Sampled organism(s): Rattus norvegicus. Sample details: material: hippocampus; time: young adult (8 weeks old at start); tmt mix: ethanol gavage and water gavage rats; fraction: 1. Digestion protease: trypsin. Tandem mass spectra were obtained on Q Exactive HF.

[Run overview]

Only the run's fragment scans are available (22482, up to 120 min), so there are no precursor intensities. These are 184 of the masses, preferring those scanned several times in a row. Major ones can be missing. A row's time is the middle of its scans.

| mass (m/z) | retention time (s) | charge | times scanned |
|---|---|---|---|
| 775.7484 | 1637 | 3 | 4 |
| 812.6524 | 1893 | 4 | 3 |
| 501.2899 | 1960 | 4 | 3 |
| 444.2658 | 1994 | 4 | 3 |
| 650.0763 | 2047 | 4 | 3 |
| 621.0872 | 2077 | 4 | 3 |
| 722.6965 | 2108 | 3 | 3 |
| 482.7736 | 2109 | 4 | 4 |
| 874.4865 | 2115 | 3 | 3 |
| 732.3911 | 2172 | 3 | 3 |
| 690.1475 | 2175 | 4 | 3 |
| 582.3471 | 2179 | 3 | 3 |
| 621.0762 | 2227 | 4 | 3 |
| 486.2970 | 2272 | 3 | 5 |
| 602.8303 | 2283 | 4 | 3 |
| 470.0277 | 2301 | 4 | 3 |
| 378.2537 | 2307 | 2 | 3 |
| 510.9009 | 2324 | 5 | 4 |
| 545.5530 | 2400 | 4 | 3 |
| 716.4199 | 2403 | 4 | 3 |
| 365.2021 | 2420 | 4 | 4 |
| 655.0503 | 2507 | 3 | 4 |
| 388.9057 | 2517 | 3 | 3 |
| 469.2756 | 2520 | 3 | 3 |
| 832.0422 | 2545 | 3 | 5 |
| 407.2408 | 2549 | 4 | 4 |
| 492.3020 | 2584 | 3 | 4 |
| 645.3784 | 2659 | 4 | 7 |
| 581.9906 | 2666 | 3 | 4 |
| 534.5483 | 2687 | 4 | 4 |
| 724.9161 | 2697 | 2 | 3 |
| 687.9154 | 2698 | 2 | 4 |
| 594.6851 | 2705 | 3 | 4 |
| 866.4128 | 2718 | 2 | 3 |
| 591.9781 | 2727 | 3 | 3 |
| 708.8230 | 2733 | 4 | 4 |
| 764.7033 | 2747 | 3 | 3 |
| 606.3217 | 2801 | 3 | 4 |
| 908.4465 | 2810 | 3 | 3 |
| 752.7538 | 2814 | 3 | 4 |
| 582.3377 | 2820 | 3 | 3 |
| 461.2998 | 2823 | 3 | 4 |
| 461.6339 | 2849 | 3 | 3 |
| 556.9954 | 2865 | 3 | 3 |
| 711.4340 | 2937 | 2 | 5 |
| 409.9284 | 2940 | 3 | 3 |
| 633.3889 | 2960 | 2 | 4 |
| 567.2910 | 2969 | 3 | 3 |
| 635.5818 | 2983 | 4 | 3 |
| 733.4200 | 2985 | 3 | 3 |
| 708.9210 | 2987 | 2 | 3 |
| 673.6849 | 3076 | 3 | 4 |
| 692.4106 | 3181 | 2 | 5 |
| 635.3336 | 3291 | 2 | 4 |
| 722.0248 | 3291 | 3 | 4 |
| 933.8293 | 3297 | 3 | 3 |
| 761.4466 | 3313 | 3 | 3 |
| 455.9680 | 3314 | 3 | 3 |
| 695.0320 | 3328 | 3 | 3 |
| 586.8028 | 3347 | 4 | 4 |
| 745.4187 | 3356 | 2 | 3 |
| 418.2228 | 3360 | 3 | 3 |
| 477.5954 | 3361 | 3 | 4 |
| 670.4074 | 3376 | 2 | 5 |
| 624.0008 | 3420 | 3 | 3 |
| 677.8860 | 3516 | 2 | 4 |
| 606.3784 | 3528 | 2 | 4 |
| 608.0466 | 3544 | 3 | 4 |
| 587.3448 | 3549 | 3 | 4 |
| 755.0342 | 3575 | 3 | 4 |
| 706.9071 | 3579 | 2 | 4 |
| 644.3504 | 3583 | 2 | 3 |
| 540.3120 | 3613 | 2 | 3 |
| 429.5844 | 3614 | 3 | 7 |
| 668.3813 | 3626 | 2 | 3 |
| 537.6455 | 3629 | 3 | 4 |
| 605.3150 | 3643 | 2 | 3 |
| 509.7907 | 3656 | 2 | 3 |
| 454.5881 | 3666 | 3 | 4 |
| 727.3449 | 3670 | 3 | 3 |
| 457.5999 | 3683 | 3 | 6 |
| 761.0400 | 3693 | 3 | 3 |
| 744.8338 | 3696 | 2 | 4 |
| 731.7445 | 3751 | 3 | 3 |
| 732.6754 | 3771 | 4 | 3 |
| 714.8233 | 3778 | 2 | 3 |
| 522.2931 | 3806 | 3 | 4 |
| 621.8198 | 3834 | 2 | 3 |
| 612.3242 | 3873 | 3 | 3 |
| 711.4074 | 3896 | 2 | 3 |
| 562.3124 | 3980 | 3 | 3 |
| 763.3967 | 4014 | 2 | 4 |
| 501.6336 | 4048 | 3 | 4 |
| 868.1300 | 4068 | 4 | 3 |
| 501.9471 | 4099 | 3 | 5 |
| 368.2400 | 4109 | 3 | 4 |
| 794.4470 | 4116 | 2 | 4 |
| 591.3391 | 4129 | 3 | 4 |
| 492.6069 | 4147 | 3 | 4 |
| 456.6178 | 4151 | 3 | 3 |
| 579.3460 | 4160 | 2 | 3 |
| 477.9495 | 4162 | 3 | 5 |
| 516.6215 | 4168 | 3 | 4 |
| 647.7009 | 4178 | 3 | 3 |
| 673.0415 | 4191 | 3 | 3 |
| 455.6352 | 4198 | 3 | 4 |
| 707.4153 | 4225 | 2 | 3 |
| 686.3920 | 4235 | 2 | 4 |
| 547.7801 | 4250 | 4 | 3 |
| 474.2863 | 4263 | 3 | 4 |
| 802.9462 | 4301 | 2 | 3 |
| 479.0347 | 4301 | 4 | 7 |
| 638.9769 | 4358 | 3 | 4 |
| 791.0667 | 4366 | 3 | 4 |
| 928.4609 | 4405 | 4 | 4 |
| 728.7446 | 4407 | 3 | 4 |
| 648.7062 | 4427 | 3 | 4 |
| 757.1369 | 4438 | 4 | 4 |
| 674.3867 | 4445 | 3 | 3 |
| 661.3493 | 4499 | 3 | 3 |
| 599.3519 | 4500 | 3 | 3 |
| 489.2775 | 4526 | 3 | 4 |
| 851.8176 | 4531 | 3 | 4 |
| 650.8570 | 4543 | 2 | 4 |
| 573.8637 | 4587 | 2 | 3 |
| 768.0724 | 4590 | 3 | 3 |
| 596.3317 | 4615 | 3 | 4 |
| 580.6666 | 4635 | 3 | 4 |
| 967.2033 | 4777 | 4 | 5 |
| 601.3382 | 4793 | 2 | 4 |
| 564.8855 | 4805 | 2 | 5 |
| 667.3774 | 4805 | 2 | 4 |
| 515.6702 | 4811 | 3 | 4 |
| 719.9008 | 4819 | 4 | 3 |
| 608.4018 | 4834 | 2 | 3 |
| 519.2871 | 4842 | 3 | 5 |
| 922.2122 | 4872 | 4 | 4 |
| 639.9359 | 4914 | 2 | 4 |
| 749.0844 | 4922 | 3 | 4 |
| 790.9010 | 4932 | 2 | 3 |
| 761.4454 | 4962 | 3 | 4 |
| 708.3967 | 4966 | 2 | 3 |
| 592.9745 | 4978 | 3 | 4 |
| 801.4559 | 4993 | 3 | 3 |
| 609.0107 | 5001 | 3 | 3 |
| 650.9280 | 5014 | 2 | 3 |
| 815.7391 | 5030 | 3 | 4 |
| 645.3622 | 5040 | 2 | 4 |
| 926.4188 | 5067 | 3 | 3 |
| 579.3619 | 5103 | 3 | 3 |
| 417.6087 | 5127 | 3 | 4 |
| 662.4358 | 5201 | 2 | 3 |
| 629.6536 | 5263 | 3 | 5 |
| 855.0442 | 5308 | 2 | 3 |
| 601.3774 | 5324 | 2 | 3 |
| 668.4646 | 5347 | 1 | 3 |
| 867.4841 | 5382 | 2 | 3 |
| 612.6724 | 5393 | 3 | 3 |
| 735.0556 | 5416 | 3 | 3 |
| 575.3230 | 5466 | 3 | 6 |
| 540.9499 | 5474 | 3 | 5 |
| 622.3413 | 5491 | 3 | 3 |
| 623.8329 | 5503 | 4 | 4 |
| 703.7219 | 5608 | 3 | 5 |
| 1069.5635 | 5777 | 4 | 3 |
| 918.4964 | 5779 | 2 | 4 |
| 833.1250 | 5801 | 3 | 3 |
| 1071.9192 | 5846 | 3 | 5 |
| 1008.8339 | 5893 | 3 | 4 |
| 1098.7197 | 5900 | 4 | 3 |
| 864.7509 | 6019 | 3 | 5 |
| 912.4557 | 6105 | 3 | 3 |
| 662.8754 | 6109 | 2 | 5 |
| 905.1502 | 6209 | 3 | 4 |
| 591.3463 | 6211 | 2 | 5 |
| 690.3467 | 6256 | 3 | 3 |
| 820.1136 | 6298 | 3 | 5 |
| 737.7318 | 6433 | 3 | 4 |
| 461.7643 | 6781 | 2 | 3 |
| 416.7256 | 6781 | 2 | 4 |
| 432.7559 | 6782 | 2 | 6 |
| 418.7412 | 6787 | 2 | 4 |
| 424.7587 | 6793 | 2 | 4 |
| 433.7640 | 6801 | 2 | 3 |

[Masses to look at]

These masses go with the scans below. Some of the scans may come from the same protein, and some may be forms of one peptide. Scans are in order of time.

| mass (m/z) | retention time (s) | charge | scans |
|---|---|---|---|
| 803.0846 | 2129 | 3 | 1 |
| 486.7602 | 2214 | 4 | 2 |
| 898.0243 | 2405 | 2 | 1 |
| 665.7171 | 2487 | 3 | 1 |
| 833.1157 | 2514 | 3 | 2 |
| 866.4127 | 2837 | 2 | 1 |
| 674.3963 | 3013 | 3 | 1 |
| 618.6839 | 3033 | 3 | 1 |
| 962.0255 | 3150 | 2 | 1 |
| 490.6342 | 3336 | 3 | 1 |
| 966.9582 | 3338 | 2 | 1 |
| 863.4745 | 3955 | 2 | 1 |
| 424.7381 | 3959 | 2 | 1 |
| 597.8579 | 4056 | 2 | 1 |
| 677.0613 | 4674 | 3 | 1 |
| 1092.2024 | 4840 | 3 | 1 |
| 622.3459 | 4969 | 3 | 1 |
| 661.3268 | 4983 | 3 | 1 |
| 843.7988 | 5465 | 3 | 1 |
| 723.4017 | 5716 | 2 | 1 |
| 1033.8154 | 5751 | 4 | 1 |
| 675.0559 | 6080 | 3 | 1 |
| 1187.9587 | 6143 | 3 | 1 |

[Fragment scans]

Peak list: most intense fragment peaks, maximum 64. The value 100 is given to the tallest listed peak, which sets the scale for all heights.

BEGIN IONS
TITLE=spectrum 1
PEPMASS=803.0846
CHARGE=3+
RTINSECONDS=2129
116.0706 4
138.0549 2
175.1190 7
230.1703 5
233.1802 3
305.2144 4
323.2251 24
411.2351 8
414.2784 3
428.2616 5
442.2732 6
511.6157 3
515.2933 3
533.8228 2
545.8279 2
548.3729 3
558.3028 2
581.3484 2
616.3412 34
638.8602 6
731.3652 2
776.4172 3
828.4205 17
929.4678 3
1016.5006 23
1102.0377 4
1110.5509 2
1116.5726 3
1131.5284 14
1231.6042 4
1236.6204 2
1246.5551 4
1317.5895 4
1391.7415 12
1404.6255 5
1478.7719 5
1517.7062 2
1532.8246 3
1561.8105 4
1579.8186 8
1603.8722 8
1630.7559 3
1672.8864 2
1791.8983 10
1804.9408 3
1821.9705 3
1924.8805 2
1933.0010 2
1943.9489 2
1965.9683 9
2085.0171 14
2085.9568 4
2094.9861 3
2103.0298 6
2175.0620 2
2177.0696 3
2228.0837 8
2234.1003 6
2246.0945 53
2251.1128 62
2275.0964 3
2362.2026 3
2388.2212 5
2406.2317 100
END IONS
Matched peaks: none
Rank 1: unknown

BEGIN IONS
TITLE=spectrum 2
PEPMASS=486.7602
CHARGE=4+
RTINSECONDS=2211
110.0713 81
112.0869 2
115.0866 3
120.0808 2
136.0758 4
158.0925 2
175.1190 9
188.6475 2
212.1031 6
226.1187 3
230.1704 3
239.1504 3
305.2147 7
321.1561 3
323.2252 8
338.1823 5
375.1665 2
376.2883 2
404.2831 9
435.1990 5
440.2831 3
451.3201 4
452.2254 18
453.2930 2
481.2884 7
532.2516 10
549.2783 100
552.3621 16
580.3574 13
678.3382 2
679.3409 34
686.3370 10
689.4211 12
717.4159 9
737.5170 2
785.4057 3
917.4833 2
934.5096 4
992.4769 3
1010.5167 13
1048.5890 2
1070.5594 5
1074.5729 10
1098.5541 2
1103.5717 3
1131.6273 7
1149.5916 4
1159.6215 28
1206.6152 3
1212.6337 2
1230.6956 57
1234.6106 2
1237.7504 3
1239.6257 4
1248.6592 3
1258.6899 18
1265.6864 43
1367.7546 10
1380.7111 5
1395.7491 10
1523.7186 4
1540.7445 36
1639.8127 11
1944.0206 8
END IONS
Matched peaks:
m/z 110.0713: Imm-H
m/z 112.0869: Imm-R-NH3
m/z 136.0758: Imm-Y
m/z 158.0925: y1-NH3
m/z 175.1190: y1
m/z 212.1031: int PN
m/z 226.1187: int PQ
m/z 305.2147: intact tag
m/z 321.1561: y2-NH3
m/z 338.1823: y2
m/z 375.1665: int PNY
m/z 376.2883: a1
m/z 404.2831: b1
m/z 435.1990: y3-NH3
m/z 452.2254: y3
m/z 481.2884: int VRPQ
m/z 532.2516: y4-NH3
m/z 549.2783: y4
m/z 679.3409: b3
m/z 686.3370: y5
m/z 785.4057: y6
m/z 917.4833: b5-NH3
m/z 934.5096: b5
m/z 1010.5167: y8
m/z 1131.6273: a7
m/z 1149.5916: y9-NH3
m/z 1159.6215: b7
m/z 1230.6956: a8
m/z 1248.6592: y10-NH3
m/z 1258.6899: b8
m/z 1265.6864: y10
m/z 1367.7546: a9
m/z 1380.7111: y11
m/z 1395.7491: b9
m/z 1523.7186: y12-NH3
m/z 1540.7445: y12
m/z 1944.0206: precursor
Rank 1: (tmtpro)-VC(cam)DVRPQVHPNYR 99%

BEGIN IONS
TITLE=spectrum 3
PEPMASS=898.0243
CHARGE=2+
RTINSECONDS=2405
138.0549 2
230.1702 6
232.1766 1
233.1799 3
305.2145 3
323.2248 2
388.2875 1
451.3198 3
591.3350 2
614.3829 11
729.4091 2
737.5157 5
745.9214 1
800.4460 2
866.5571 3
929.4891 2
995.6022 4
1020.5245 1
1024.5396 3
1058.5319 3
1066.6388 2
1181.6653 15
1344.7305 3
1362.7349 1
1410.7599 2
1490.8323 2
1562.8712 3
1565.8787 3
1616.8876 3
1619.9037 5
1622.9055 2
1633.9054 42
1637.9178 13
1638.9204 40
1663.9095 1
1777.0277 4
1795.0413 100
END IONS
Matched peaks:
m/z 305.2145: intact tag
m/z 451.3198: y1
m/z 591.3350: b5++
m/z 614.3829: y2
m/z 729.4091: y3
m/z 737.5157: b1
m/z 800.4460: y4
m/z 866.5571: b2
m/z 929.4891: y5
m/z 995.6022: b3
m/z 1058.5319: y6
m/z 1066.6388: b4
m/z 1181.6653: b5
m/z 1344.7305: b6
m/z 1795.0413: precursor
Rank 1: (tmtpro)-K(tmtpro)EEADYK(tmtpro) 99%

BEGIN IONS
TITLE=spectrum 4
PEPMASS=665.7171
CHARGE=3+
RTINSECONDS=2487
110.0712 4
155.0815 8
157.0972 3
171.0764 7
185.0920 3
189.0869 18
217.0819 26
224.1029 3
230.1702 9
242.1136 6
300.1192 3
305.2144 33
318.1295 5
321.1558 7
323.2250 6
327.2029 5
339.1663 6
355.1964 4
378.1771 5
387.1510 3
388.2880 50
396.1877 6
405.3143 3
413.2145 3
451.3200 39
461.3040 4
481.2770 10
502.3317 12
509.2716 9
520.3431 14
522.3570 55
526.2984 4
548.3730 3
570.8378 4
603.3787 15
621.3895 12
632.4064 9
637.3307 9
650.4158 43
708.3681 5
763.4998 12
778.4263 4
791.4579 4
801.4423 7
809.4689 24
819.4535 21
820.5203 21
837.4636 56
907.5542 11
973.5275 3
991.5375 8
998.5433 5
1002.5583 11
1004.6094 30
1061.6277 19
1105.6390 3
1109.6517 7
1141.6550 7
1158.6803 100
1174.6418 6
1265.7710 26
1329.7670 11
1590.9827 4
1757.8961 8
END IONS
Matched peaks:
m/z 155.0815: int PG
m/z 157.0972: int PS-CO
m/z 185.0920: int PS
m/z 189.0869: a2
m/z 217.0819: b2
m/z 224.1029: int GPS-H2O
m/z 242.1136: int GPS
m/z 300.1192: b3-H2O
m/z 305.2144: intact tag
m/z 318.1295: b3
m/z 339.1663: int PGPS
m/z 355.1964: int PSGL
m/z 387.1510: b4-H2O
m/z 396.1877: int PGPSG
m/z 451.3200: y1
m/z 502.3317: int SK(tmtpro)-H2O
m/z 509.2716: int PGPSGL
m/z 520.3431: int SK(tmtpro)
m/z 522.3570: y2
m/z 570.8378: y9-H2O++
m/z 603.3787: int TSK(tmtpro)-H2O
m/z 621.3895: int TSK(tmtpro)
m/z 632.4064: y3-H2O
m/z 650.4158: y3
m/z 763.4998: y4
m/z 809.4689: a5
m/z 819.4535: b5-H2O
m/z 820.5203: y5
m/z 837.4636: b5
m/z 907.5542: y6
m/z 973.5275: b7-H2O
m/z 991.5375: b7
m/z 1004.6094: y7
m/z 1061.6277: y8
m/z 1141.6550: y9-NH3
m/z 1158.6803: y9
m/z 1590.9827: y10
Rank 1: SETSK(tmtpro)PGPSGLQAK(tmtpro) 99%

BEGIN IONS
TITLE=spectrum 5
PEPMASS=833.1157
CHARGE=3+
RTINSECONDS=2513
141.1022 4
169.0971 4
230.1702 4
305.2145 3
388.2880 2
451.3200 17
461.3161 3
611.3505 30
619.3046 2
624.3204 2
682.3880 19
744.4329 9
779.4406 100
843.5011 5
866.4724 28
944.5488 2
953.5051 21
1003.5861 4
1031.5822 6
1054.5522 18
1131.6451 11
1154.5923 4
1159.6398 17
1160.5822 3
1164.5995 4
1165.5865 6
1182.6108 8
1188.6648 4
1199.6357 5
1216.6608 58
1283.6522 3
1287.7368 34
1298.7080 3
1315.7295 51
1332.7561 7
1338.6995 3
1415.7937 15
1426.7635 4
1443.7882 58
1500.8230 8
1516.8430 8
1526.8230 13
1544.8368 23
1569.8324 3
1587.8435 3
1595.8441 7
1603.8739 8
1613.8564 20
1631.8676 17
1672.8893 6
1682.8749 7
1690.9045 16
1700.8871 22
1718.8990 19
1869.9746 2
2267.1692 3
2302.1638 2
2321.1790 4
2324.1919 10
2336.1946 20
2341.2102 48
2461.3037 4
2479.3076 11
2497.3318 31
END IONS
Matched peaks:
m/z 141.1022: int PA-CO
m/z 169.0971: int PA
m/z 305.2145: intact tag
m/z 451.3200: y1
m/z 461.3161: b1
m/z 611.3505: y2
m/z 682.3880: y3
m/z 744.4329: b4
m/z 779.4406: y4
m/z 843.5011: b5
m/z 866.4724: y5
m/z 944.5488: b6
m/z 953.5051: y6
m/z 1003.5861: a7
m/z 1031.5822: b7
m/z 1054.5522: y7
m/z 1131.6451: a8
m/z 1159.6398: b8
m/z 1164.5995: y8-H2O
m/z 1165.5865: y8-NH3
m/z 1182.6108: y8
m/z 1188.6648: a9
m/z 1199.6357: b9-NH3
m/z 1216.6608: b9
m/z 1287.7368: a10
m/z 1298.7080: b10-NH3
m/z 1315.7295: b10
m/z 1338.6995: y10
m/z 1415.7937: a11
m/z 1426.7635: b11-NH3
m/z 1443.7882: b11
m/z 1516.8430: a12
m/z 1526.8230: b12-H2O
m/z 1544.8368: b12
m/z 1603.8739: a13
m/z 1613.8564: b13-H2O
m/z 1631.8676: b13
m/z 1690.9045: a14
m/z 1700.8871: b14-H2O
m/z 1718.8990: b14
m/z 1869.9746: b16-NH3
m/z 2497.3318: precursor
Rank 1: (tmtpro)-RGPEVTSQGVQTSSPAC(cam)K(tmtpro) 99%

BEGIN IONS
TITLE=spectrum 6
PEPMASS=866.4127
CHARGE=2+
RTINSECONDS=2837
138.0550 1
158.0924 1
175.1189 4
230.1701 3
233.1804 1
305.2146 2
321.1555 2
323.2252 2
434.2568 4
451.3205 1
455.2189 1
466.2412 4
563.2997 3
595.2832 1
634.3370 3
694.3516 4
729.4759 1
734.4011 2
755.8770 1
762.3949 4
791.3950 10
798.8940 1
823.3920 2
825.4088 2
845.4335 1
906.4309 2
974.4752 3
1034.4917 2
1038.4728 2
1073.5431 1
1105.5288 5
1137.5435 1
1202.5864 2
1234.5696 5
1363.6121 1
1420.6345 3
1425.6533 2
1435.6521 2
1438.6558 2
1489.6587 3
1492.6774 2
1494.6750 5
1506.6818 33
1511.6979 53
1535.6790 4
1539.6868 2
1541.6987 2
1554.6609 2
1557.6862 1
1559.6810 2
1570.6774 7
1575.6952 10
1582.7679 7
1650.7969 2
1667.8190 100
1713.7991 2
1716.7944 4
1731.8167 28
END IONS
Matched peaks:
m/z 158.0924: y1-NH3
m/z 175.1189: y1
m/z 305.2146: intact tag
m/z 321.1555: y2-NH3
m/z 434.2568: b1
m/z 466.2412: y3
m/z 563.2997: b2
m/z 595.2832: y4
m/z 634.3370: b3
m/z 694.3516: y5
m/z 734.4011: a4
m/z 762.3949: b4
m/z 823.3920: y6
m/z 845.4335: b5-CH4SO
m/z 906.4309: y7-CH4SO
m/z 974.4752: b6-CH4SO
m/z 1034.4917: y8-CH4SO
m/z 1038.4728: b6
m/z 1073.5431: b7-CH4SO
m/z 1105.5288: y9-CH4SO
m/z 1137.5435: b7
m/z 1202.5864: b8-CH4SO
m/z 1234.5696: y10-CH4SO
m/z 1539.6868: b10-H2O
m/z 1731.8167: precursor
Rank 1: (tmtpro)-EEAQM(ox)EVEQYR 90%

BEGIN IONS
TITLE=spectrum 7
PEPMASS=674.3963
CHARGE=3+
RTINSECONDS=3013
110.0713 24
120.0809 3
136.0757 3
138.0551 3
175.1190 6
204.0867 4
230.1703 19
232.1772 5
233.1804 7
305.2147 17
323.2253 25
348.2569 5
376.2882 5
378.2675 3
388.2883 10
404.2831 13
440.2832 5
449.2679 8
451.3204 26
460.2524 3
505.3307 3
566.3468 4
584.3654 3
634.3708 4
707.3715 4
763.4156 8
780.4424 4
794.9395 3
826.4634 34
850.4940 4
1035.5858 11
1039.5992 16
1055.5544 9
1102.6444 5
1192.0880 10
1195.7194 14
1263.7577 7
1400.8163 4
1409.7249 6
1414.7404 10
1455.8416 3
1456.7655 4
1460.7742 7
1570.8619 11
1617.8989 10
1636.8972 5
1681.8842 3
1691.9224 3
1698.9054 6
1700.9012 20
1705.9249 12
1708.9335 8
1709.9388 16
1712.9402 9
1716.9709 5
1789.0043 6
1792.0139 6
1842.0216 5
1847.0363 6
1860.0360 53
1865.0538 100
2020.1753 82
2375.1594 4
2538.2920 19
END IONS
Matched peaks:
m/z 136.0757: Imm-Y
m/z 305.2147: intact tag
m/z 376.2882: a1
m/z 404.2831: b1
m/z 451.3204: y1
m/z 505.3307: b2
m/z 566.3468: y2
m/z 634.3708: b3
m/z 763.4156: b4
m/z 826.4634: y4
m/z 1195.7194: b5
m/z 1455.8416: b7
m/z 1570.8619: b8
m/z 1617.8989: y8
Rank 1: (tmtpro)-VTEEK(tmtpro)PYDK(tmtpro) 99%

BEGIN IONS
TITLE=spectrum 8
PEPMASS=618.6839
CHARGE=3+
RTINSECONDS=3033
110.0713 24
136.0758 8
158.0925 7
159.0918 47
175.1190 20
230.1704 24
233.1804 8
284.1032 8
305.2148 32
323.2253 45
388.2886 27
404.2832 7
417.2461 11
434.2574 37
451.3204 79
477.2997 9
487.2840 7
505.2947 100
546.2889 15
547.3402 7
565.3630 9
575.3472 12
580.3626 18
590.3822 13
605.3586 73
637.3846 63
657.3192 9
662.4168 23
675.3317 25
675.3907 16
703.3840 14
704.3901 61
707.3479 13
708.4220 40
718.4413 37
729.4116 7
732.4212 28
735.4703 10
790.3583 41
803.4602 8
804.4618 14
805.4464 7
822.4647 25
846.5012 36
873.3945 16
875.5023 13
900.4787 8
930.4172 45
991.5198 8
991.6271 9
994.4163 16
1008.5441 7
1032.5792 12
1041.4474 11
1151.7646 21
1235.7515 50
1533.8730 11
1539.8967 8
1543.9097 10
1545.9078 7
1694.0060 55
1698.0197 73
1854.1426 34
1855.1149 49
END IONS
Matched peaks:
m/z 159.0918: Imm-W
m/z 305.2148: intact tag
m/z 451.3204: y1
m/z 580.3626: y2
m/z 605.3586: b3
m/z 637.3846: y3
m/z 708.4220: y4
m/z 718.4413: b4
m/z 804.4618: y5-H2O
m/z 822.4647: y5
m/z 846.5012: b5
m/z 991.5198: y6-NH3
m/z 1008.5441: y6
m/z 1032.5792: b6
Rank 1: K(tmtpro)GDLQWNAGEK(tmtpro) 90%; or (tmtpro)-KGDLQWNAGEK(tmtpro) 10%
The fragments leave the site open.

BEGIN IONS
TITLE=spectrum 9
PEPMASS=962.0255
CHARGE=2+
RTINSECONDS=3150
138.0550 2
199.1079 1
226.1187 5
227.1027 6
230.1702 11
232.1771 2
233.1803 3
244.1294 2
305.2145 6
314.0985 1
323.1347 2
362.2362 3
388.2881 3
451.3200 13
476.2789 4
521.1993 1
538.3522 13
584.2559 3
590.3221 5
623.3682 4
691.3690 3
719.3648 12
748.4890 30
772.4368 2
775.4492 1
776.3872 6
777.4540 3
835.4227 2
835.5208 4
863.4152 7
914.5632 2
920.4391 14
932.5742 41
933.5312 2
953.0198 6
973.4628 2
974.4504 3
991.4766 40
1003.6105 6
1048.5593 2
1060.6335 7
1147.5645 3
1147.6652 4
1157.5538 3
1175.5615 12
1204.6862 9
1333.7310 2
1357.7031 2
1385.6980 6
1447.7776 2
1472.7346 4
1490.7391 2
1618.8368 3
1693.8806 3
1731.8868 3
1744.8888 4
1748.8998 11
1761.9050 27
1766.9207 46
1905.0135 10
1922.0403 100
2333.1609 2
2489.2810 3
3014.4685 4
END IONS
Matched peaks:
m/z 226.1187: int GAP
m/z 305.2145: intact tag
m/z 362.2362: b1
m/z 451.3200: y1
m/z 476.2789: b2
m/z 538.3522: y2
m/z 590.3221: b3
m/z 691.3690: a4
m/z 719.3648: b4
m/z 748.4890: y4
m/z 776.3872: b5
m/z 835.4227: a6
m/z 835.5208: y5
m/z 863.4152: b6
m/z 914.5632: y6-H2O
m/z 920.4391: b7
m/z 932.5742: y6
m/z 953.0198: precursor-H2O++
m/z 973.4628: b8-H2O
m/z 974.4504: b8-NH3
m/z 991.4766: b8
m/z 1003.6105: y7
m/z 1060.6335: y8
m/z 1147.5645: a10
m/z 1147.6652: y9
m/z 1157.5538: b10-H2O
m/z 1175.5615: b10
m/z 1204.6862: y10
m/z 1333.7310: y11
m/z 1357.7031: a12
m/z 1385.6980: b12
m/z 1447.7776: y12
m/z 1472.7346: b13
Rank 1: (tmtpro)-GNNEGSGAPSPLSK(tmtpro) 99%

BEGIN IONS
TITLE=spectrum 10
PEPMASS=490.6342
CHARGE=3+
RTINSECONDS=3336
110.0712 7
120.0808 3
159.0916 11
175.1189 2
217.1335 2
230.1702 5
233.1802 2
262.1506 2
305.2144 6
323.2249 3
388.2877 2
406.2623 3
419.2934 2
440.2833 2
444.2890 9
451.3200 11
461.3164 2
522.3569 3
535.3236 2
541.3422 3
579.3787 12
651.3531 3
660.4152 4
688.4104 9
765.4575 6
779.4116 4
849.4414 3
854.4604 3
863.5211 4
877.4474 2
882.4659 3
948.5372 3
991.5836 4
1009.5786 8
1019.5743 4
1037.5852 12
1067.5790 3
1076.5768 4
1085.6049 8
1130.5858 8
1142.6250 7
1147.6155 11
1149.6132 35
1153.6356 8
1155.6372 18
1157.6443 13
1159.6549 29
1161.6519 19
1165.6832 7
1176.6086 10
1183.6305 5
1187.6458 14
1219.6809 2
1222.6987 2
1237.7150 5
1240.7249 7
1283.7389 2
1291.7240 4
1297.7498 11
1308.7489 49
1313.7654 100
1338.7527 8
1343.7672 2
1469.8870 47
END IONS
Matched peaks:
m/z 120.0808: Imm-F
m/z 159.0916: Imm-W
m/z 305.2144: intact tag
m/z 451.3200: y1
m/z 461.3164: b1
m/z 522.3569: y2
m/z 541.3422: b2-NH3
m/z 579.3787: y3
m/z 688.4104: b3-NH3
m/z 765.4575: y4
m/z 948.5372: b5
m/z 991.5836: a6
m/z 1009.5786: y6
m/z 1019.5743: b6
m/z 1469.8870: precursor
Rank 1: (tmtpro)-RPFWGAK(tmtpro) 90%

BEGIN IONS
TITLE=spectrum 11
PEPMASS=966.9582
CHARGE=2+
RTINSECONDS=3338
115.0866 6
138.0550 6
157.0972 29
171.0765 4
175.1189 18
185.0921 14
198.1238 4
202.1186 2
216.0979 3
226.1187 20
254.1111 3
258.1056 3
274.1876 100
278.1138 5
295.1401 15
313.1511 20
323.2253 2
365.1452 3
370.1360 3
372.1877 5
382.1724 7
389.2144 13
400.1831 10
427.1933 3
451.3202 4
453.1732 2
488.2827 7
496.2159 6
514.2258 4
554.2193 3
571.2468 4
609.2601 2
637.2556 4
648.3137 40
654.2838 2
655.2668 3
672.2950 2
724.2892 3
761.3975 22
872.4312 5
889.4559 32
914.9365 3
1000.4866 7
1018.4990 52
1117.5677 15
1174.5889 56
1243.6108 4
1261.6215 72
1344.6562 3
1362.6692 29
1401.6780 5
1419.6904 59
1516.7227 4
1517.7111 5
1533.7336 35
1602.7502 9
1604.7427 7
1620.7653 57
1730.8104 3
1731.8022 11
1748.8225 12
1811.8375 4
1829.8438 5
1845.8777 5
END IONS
Matched peaks: none
Rank 1: not identified

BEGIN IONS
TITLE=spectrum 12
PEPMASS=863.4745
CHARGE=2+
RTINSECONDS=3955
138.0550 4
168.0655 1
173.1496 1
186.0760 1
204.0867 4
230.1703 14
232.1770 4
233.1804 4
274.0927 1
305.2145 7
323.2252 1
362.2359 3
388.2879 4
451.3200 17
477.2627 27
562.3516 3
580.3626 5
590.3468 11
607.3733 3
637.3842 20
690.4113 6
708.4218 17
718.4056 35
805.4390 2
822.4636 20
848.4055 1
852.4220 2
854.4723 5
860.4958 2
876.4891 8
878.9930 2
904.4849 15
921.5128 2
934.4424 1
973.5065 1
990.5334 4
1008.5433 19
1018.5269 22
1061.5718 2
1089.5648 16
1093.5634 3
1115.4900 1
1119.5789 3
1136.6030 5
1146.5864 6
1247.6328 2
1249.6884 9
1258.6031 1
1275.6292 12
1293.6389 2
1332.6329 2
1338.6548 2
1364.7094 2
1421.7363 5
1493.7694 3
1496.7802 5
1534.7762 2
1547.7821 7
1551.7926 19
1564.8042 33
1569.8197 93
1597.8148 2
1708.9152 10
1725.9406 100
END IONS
Relative to scan 8, the neutral mass is about 128.10 Da lighter. Recurring here: that scan's y1, y2, y3, y4, y5 and y6. Moved by the same mass: that scan's b3 to 477.2627 (b2 here), b4 to 590.3468 (b3 here), b5 to 718.4056 (b4 here), b6 to 904.4849 (b5 here).
Matched peaks:
m/z 305.2145: intact tag
m/z 362.2359: b1
m/z 451.3200: y1
m/z 477.2627: b2
m/z 562.3516: a3
m/z 580.3626: y2
m/z 590.3468: b3
m/z 637.3842: y3
m/z 690.4113: y4-H2O
m/z 708.4218: y4
m/z 718.4056: b4
m/z 805.4390: y5-NH3
m/z 822.4636: y5
m/z 854.4723: precursor-H2O++
m/z 876.4891: a5
m/z 904.4849: b5
m/z 990.5334: y6-H2O
m/z 1008.5433: y6
m/z 1018.5269: b6
m/z 1061.5718: a7
m/z 1089.5648: b7
m/z 1119.5789: y7-NH3
m/z 1136.6030: y7
m/z 1146.5864: b8
m/z 1247.6328: a9
m/z 1249.6884: y8
m/z 1258.6031: b9-NH3
m/z 1275.6292: b9
m/z 1364.7094: y9
m/z 1725.9406: precursor
Rank 1: (tmtpro)-GDLQWNAGEK(tmtpro) 99%

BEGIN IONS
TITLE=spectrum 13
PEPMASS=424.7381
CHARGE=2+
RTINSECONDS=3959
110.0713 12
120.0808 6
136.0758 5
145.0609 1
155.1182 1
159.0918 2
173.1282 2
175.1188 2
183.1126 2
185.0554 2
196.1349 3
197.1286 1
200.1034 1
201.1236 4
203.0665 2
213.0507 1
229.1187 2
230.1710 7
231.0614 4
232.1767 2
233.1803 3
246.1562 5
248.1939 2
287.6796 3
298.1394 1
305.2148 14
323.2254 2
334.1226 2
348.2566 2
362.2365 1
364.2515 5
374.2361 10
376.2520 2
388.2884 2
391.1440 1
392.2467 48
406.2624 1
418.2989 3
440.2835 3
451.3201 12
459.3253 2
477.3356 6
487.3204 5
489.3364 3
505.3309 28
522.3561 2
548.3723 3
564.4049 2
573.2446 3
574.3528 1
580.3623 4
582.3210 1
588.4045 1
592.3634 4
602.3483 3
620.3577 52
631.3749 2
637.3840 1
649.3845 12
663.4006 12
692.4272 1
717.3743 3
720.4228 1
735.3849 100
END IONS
Matched peaks: none
Rank 1: no peptide assigned

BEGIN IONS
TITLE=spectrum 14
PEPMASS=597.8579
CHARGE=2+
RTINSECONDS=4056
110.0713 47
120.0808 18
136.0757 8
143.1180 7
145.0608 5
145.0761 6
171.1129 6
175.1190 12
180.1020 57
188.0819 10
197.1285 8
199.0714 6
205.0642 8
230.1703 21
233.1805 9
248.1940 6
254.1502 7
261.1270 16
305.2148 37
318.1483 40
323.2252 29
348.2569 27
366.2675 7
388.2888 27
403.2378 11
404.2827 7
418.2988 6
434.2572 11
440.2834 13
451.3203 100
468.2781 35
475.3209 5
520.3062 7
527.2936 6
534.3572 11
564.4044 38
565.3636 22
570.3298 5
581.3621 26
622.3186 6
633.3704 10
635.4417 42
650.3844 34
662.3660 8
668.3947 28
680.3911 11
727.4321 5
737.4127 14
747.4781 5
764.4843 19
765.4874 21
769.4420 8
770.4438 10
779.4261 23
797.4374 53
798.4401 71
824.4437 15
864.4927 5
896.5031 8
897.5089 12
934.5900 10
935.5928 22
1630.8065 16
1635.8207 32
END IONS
Matched peaks:
m/z 197.1285: b2-CH4SO
m/z 254.1502: b3-CH4SO
m/z 261.1270: b2
m/z 305.2148: intact tag
m/z 318.1483: b3
m/z 451.3203: y1
m/z 564.4044: y2
m/z 635.4417: y3
m/z 764.4843: y4
m/z 934.5900: y6
Rank 1: LM(ox)GLEALK(tmtpro) 99%

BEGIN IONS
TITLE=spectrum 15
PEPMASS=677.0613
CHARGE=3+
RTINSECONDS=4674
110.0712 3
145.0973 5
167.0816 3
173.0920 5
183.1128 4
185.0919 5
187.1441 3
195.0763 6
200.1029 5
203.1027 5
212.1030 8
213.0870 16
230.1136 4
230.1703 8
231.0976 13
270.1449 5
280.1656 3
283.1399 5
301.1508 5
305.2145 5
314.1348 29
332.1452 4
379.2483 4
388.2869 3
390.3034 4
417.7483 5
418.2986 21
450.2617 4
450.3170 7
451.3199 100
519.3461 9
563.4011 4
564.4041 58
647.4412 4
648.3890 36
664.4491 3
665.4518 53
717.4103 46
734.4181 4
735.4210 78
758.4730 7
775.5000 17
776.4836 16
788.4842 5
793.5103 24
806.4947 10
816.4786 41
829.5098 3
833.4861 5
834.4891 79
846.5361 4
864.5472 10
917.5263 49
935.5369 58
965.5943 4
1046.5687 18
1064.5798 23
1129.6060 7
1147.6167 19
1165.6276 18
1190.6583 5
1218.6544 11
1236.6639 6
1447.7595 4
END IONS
Matched peaks:
m/z 145.0973: int TA-CO
m/z 173.0920: int TA
m/z 200.1029: int AQ
m/z 203.1027: int TE-CO
m/z 212.1030: int QT-H2O
m/z 213.0870: int TE-H2O
m/z 230.1136: int QT
m/z 231.0976: int TE
m/z 283.1399: int TAQ-H2O
m/z 301.1508: int TAQ
m/z 305.2145: intact tag
m/z 314.1348: int TET-H2O
m/z 332.1452: int TET
m/z 390.3034: a1
m/z 418.2986: b1
m/z 451.3199: y1
m/z 519.3461: b2
m/z 564.4041: y2
m/z 647.4412: y3-H2O
m/z 648.3890: b3
m/z 665.4518: y3
m/z 717.4103: b4-H2O
m/z 735.4210: b4
m/z 775.5000: y4-H2O
m/z 776.4836: y4-NH3
m/z 793.5103: y4
m/z 806.4947: a5
m/z 816.4786: b5-H2O
m/z 834.4891: b5
m/z 846.5361: y5-H2O
m/z 864.5472: y5
m/z 917.5263: b6-H2O
m/z 935.5369: b6
m/z 965.5943: y6
m/z 1046.5687: b7-H2O
m/z 1064.5798: b7
m/z 1147.6167: b8-H2O
m/z 1165.6276: b8
m/z 1218.6544: b9-H2O
m/z 1236.6639: b9
m/z 1447.7595: b11-H2O
Rank 1: (tmtpro)-ITESVTETAQTIK(tmtpro) 99%

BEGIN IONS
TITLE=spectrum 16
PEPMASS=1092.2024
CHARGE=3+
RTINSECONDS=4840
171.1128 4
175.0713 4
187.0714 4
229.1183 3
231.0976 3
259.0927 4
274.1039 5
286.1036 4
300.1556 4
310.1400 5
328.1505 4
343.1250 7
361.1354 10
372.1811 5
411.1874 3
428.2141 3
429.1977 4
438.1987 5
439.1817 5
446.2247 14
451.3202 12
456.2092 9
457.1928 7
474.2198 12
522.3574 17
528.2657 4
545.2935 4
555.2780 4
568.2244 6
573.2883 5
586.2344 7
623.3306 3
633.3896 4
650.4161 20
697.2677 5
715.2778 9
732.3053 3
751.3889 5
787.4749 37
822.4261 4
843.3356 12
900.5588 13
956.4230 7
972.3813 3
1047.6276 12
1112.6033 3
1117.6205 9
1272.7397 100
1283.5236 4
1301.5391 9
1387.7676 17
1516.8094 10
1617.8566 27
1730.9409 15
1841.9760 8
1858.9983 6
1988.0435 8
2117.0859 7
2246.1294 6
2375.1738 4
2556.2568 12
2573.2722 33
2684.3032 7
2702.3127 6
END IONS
Matched peaks:
m/z 171.1128: int GL
m/z 175.0713: b2
m/z 187.0714: int EG
m/z 229.1183: int VE
m/z 231.0976: int TE
m/z 259.0927: int EE
m/z 274.1039: int SEG
m/z 286.1036: b3-H2O
m/z 300.1556: int EGL
m/z 310.1400: int EPT-H2O
m/z 328.1505: int EPT
m/z 343.1250: b4-H2O
m/z 361.1354: b4
m/z 446.2247: a5
m/z 451.3202: y1
m/z 456.2092: b5-H2O
m/z 457.1928: int EPTE
m/z 474.2198: b5
m/z 522.3574: y2
m/z 545.2935: a6
m/z 555.2780: b6-H2O
m/z 573.2883: b6
m/z 586.2344: int PTEEE
m/z 623.3306: int PQFLH
m/z 633.3896: y3-NH3
m/z 650.4161: y3
m/z 715.2778: int PTEEEE
m/z 751.3889: int PQFLHQ
m/z 787.4749: y4
m/z 900.5588: y5
m/z 1047.6276: y6
m/z 1272.7397: y8
m/z 1387.7676: y9
m/z 1516.8094: y10
m/z 1617.8566: y11
m/z 1730.9409: y12
m/z 1841.9760: y13-NH3
m/z 1858.9983: y13
m/z 1988.0435: y14
m/z 2117.0859: y15
m/z 2246.1294: y16
m/z 2375.1738: y17
m/z 2556.2568: y19-NH3
m/z 2573.2722: y19
m/z 2684.3032: y20-H2O
m/z 2702.3127: y20
Rank 1: SSEGLVEPTEEEEQLTEDPQFLHQAK(tmtpro) 99%

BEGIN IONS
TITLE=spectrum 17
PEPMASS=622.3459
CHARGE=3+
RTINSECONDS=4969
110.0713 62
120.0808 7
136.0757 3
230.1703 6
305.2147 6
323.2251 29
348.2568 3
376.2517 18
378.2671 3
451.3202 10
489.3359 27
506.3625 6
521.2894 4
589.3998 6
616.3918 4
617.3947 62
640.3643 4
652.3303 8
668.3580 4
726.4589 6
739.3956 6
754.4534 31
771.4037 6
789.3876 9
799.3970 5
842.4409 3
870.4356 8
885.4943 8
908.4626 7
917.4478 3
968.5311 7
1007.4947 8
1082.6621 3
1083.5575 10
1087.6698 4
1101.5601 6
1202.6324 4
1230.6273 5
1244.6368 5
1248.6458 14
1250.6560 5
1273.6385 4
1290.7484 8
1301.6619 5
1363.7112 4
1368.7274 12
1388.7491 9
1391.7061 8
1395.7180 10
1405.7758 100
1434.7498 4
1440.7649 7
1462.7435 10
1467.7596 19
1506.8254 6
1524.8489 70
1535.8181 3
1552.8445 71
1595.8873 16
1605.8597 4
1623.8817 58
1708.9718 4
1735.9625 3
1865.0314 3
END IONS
Matched peaks: none
Rank 1: unknown

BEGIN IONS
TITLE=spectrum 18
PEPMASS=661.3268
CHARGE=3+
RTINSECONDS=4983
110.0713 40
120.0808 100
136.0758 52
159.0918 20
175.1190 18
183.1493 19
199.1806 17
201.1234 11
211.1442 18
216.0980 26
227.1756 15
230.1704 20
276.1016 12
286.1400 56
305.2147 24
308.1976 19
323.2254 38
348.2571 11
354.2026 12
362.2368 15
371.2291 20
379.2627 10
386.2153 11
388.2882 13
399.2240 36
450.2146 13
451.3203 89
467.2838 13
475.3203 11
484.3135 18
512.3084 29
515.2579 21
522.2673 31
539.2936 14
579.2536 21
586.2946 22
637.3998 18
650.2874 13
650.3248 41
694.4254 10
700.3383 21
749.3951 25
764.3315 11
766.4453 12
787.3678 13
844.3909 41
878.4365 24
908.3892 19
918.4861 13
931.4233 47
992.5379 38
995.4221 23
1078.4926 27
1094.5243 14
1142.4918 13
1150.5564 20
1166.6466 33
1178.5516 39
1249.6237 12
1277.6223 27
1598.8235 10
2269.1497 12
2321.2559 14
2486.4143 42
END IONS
Matched peaks: none
Rank 1: unidentified

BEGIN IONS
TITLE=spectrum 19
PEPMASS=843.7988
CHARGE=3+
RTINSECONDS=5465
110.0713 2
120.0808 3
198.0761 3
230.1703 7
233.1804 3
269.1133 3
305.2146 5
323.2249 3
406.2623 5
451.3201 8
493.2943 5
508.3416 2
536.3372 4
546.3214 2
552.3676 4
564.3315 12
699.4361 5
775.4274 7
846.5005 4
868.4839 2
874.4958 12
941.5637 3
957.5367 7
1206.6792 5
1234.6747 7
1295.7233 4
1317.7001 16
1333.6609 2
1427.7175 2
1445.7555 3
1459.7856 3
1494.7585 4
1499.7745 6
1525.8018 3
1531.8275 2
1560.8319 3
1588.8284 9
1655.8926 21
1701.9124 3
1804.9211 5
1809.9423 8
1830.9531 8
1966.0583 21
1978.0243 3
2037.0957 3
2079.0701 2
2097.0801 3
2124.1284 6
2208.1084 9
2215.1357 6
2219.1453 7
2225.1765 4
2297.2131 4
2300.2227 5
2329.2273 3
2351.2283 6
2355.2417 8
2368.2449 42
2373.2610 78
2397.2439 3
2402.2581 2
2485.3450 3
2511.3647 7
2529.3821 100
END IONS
Matched peaks: none
Rank 1: no reliable match

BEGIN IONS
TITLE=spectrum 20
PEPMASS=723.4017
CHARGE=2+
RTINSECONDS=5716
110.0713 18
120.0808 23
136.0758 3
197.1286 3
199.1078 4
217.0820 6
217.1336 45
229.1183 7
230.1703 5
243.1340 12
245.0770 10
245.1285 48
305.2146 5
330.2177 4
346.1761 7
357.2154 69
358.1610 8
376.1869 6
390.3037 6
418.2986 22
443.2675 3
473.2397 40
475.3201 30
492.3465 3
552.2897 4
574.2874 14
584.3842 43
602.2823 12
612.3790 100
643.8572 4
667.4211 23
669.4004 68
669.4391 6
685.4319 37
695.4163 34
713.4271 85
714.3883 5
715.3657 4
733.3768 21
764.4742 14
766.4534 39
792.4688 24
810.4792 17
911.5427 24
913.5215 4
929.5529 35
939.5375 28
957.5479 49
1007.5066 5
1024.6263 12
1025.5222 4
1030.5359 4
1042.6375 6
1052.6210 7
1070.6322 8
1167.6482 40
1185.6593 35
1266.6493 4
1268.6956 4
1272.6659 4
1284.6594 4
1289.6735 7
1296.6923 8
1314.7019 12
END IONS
Matched peaks:
m/z 110.0713: Imm-H
m/z 120.0808: Imm-F
m/z 199.1078: int TP
m/z 217.0820: int DE-CO
m/z 217.1336: int PF-CO
m/z 229.1183: int LD
m/z 243.1340: y2-H2O
m/z 245.0770: int DE
m/z 245.1285: int PF
m/z 305.2146: intact tag
m/z 346.1761: int TPF
m/z 358.1610: y3-H2O
m/z 376.1869: int FLD
m/z 390.3037: a1
m/z 418.2986: b1
m/z 473.2397: int PFLD
m/z 475.3201: b2
m/z 584.3842: a3
m/z 602.2823: int PFLDE
m/z 612.3790: b3
m/z 685.4319: a4
m/z 695.4163: b4-H2O
m/z 713.4271: b4
m/z 715.3657: y6-H2O
m/z 733.3768: y6
m/z 792.4688: b5-H2O
m/z 810.4792: b5
m/z 929.5529: a6
m/z 939.5375: b6-H2O
m/z 957.5479: b6
m/z 1042.6375: a7
m/z 1052.6210: b7-H2O
m/z 1070.6322: b7
m/z 1167.6482: b8-H2O
m/z 1185.6593: b8
m/z 1296.6923: b9-H2O
m/z 1314.7019: b9
Rank 1: (tmtpro)-LGHTPFLDEL 99%

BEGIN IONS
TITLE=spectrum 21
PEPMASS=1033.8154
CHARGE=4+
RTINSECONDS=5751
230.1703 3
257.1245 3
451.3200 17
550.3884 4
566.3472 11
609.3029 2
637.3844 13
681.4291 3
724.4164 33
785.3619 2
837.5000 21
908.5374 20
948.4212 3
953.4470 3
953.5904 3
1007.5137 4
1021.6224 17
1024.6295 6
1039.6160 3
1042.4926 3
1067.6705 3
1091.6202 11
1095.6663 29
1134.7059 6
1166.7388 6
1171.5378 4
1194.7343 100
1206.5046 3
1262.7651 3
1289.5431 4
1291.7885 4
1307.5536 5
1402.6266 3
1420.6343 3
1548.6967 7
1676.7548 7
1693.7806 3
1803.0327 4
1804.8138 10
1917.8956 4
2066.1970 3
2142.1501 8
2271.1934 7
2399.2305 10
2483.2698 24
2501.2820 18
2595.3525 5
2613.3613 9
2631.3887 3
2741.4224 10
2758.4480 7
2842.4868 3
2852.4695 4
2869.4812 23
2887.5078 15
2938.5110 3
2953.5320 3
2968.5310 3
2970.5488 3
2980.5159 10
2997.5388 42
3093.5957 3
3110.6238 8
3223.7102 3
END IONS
Matched peaks:
m/z 257.1245: int QQ
m/z 451.3200: y1
m/z 566.3472: y2
m/z 609.3029: int PPWVE
m/z 637.3844: y3
m/z 724.4164: y4
m/z 837.5000: y5
m/z 908.5374: y6
m/z 953.5904: b3
m/z 1021.6224: y7
m/z 1024.6295: b4
m/z 1067.6705: a5
m/z 1095.6663: b5
m/z 1134.7059: y8
m/z 1166.7388: a6
m/z 1194.7343: b6
m/z 1262.7651: y9
m/z 1291.7885: b7
m/z 1803.0327: b11
m/z 2142.1501: b14
m/z 2271.1934: b15
m/z 2483.2698: b17-H2O
m/z 2501.2820: b17
m/z 2852.4695: b20-H2O
m/z 2938.5110: y23
m/z 2980.5159: b21-H2O
m/z 3093.5957: b22-H2O
Rank 1: (tmtpro)-K(tmtpro)SEAAVPPWVESHDEETIQQQILALSADK(tmtpro) 99%

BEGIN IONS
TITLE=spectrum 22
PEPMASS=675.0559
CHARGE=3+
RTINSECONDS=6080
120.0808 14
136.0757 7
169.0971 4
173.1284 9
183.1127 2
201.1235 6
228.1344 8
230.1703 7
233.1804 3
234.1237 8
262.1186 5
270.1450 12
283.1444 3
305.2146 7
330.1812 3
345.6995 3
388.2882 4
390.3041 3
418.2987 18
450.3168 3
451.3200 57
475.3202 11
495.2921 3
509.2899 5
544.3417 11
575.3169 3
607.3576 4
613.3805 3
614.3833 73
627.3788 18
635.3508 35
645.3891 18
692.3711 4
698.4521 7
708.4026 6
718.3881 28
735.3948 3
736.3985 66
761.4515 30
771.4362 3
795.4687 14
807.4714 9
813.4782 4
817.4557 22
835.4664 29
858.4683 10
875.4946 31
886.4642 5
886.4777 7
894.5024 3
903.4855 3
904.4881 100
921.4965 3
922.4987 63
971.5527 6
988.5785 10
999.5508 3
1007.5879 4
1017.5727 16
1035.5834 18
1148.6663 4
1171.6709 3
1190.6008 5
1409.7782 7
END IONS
Matched peaks:
m/z 120.0808: Imm-F
m/z 136.0757: Imm-Y
m/z 173.1284: int TV-CO
m/z 183.1127: int TV-H2O
m/z 201.1235: int TV
m/z 228.1344: int LN
m/z 234.1237: int NF-CO
m/z 262.1186: int NF
m/z 305.2146: intact tag
m/z 390.3041: a1
m/z 418.2987: b1
m/z 451.3200: y1
m/z 475.3202: b2
m/z 607.3576: a3
m/z 614.3833: y2
m/z 635.3508: b3
m/z 708.4026: a4
m/z 718.3881: b4-H2O
m/z 736.3985: b4
m/z 761.4515: y3
m/z 807.4714: a5
m/z 817.4557: b5-H2O
m/z 835.4664: b5
m/z 858.4683: y4-NH3
m/z 875.4946: y4
m/z 894.5024: a6
m/z 904.4881: b6-H2O
m/z 922.4987: b6
m/z 971.5527: y5-NH3
m/z 988.5785: y5
m/z 1007.5879: a7
m/z 1017.5727: b7-H2O
m/z 1035.5834: b7
m/z 1148.6663: b8
m/z 1171.6709: y7-NH3
m/z 1409.7782: b10
Rank 1: (tmtpro)-IGC(cam)TVSLLNFYK(tmtpro) 99%

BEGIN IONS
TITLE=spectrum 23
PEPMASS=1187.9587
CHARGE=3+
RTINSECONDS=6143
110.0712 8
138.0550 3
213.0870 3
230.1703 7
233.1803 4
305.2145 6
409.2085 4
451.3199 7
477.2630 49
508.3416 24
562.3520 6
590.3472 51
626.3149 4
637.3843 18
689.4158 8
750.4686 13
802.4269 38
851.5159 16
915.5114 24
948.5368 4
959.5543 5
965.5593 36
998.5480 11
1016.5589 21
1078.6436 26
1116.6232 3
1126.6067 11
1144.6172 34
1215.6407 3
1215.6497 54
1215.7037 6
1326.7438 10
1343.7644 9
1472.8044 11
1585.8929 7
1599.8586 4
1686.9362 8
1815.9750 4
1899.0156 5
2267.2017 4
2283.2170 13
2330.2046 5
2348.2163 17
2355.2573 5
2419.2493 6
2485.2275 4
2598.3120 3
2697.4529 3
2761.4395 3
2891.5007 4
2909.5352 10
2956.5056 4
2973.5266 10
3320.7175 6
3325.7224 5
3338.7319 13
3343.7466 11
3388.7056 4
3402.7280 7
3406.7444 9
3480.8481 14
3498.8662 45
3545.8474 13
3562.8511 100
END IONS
Matched peaks:
m/z 110.0712: Imm-H
m/z 213.0870: int PD
m/z 305.2145: intact tag
m/z 451.3199: y1
m/z 477.2630: b2
m/z 508.3416: y2
m/z 562.3520: a3
m/z 590.3472: b3
m/z 626.3149: int PDLTQA
m/z 637.3843: y3
m/z 750.4686: y4
m/z 802.4269: b5
m/z 851.5159: y5
m/z 915.5114: b6
m/z 948.5368: y6-NH3
m/z 965.5593: y6
m/z 998.5480: b7-H2O
m/z 1016.5589: b7
m/z 1078.6436: y7
m/z 1116.6232: a8
m/z 1126.6067: b8-H2O
m/z 1144.6172: b8
m/z 1215.6497: b9
m/z 1215.7037: y8
m/z 1326.7438: y9-NH3
m/z 1343.7644: y9
m/z 1472.8044: y10
m/z 1585.8929: y11
m/z 1599.8586: b13
m/z 1686.9362: y12
m/z 1815.9750: y13
m/z 1899.0156: y14-CH4SO
m/z 2283.2170: y18-CH4SO
m/z 2330.2046: y18-NH3
Rank 1: (tmtpro)-GDIPDLTQAPSSLM(ox)ETLEQHLNTLEGK(tmtpro) 99%

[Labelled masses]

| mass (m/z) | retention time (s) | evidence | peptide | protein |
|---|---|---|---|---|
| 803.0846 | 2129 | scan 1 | unknown | - |
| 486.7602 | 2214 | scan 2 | (tmtpro)-VC(cam)DVRPQVHPNYR | Atp6v1g2 |
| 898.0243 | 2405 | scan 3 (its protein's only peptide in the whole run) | (tmtpro)-K(tmtpro)EEADYK(tmtpro) | Dnal4 (rests on one peptide) |
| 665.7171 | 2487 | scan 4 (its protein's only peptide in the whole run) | SETSK(tmtpro)PGPSGLQAK(tmtpro) | Trip12 (rests on one peptide) |
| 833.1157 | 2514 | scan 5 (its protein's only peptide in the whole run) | (tmtpro)-RGPEVTSQGVQTSSPAC(cam)K(tmtpro) | Atxn2 (rests on one peptide) |
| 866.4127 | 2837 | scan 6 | (tmtpro)-EEAQM(ox)EVEQYR | Atp6v1g2 |
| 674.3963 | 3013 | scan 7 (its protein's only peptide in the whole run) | (tmtpro)-VTEEK(tmtpro)PYDK(tmtpro) | Trub1 (rests on one peptide) |
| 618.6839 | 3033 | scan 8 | K(tmtpro)GDLQWNAGEK(tmtpro) (site uncertain) | Snap91 |
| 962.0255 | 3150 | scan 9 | (tmtpro)-GNNEGSGAPSPLSK(tmtpro) | Snap91 |
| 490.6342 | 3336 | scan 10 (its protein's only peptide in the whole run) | (tmtpro)-RPFWGAK(tmtpro) | Gdpd2 (rests on one peptide) |
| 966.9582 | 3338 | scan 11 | unknown | - |
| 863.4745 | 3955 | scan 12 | (tmtpro)-GDLQWNAGEK(tmtpro) | Snap91 |
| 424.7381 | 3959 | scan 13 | unknown | - |
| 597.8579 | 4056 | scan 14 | LM(ox)GLEALK(tmtpro) | Cct5 |
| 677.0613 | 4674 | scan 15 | (tmtpro)-ITESVTETAQTIK(tmtpro) | Syap1 |
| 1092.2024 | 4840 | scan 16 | SSEGLVEPTEEEEQLTEDPQFLHQAK(tmtpro) | Syap1 |
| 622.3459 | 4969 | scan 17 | unknown | - |
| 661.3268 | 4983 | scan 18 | unknown | - |
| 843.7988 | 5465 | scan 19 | unknown | - |
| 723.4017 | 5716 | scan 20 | (tmtpro)-LGHTPFLDEL | Uqcrc2 |
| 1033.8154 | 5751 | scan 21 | (tmtpro)-K(tmtpro)SEAAVPPWVESHDEETIQQQILALSADK(tmtpro) | Syap1 |
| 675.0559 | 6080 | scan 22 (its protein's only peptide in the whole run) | (tmtpro)-IGC(cam)TVSLLNFYK(tmtpro) | Dock4 (rests on one peptide) |
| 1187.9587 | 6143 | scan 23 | (tmtpro)-GDIPDLTQAPSSLM(ox)ETLEQHLNTLEGK(tmtpro) | Snap91 |

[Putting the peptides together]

- Scans 2 and 6: 2 peptides of V-type proton ATPase subunit G (Atp6v1g2, F7EMR7). These scans cover residues 38-48 and 103-115 of its 118 residues.
- Scans 8, 9, 12 and 23: 4 peptides of Clathrin coat assembly protein AP180 (Snap91, Q05140). These scans cover residues 262-288, 291-304 and 789-799 of its 915 residues.
- Scans 15, 16 and 21: 3 peptides of Synapse-associated protein 1 (Syap1, A6K2N4). These scans cover residues 39-64, 81-93 and 128-156 of its 360 residues.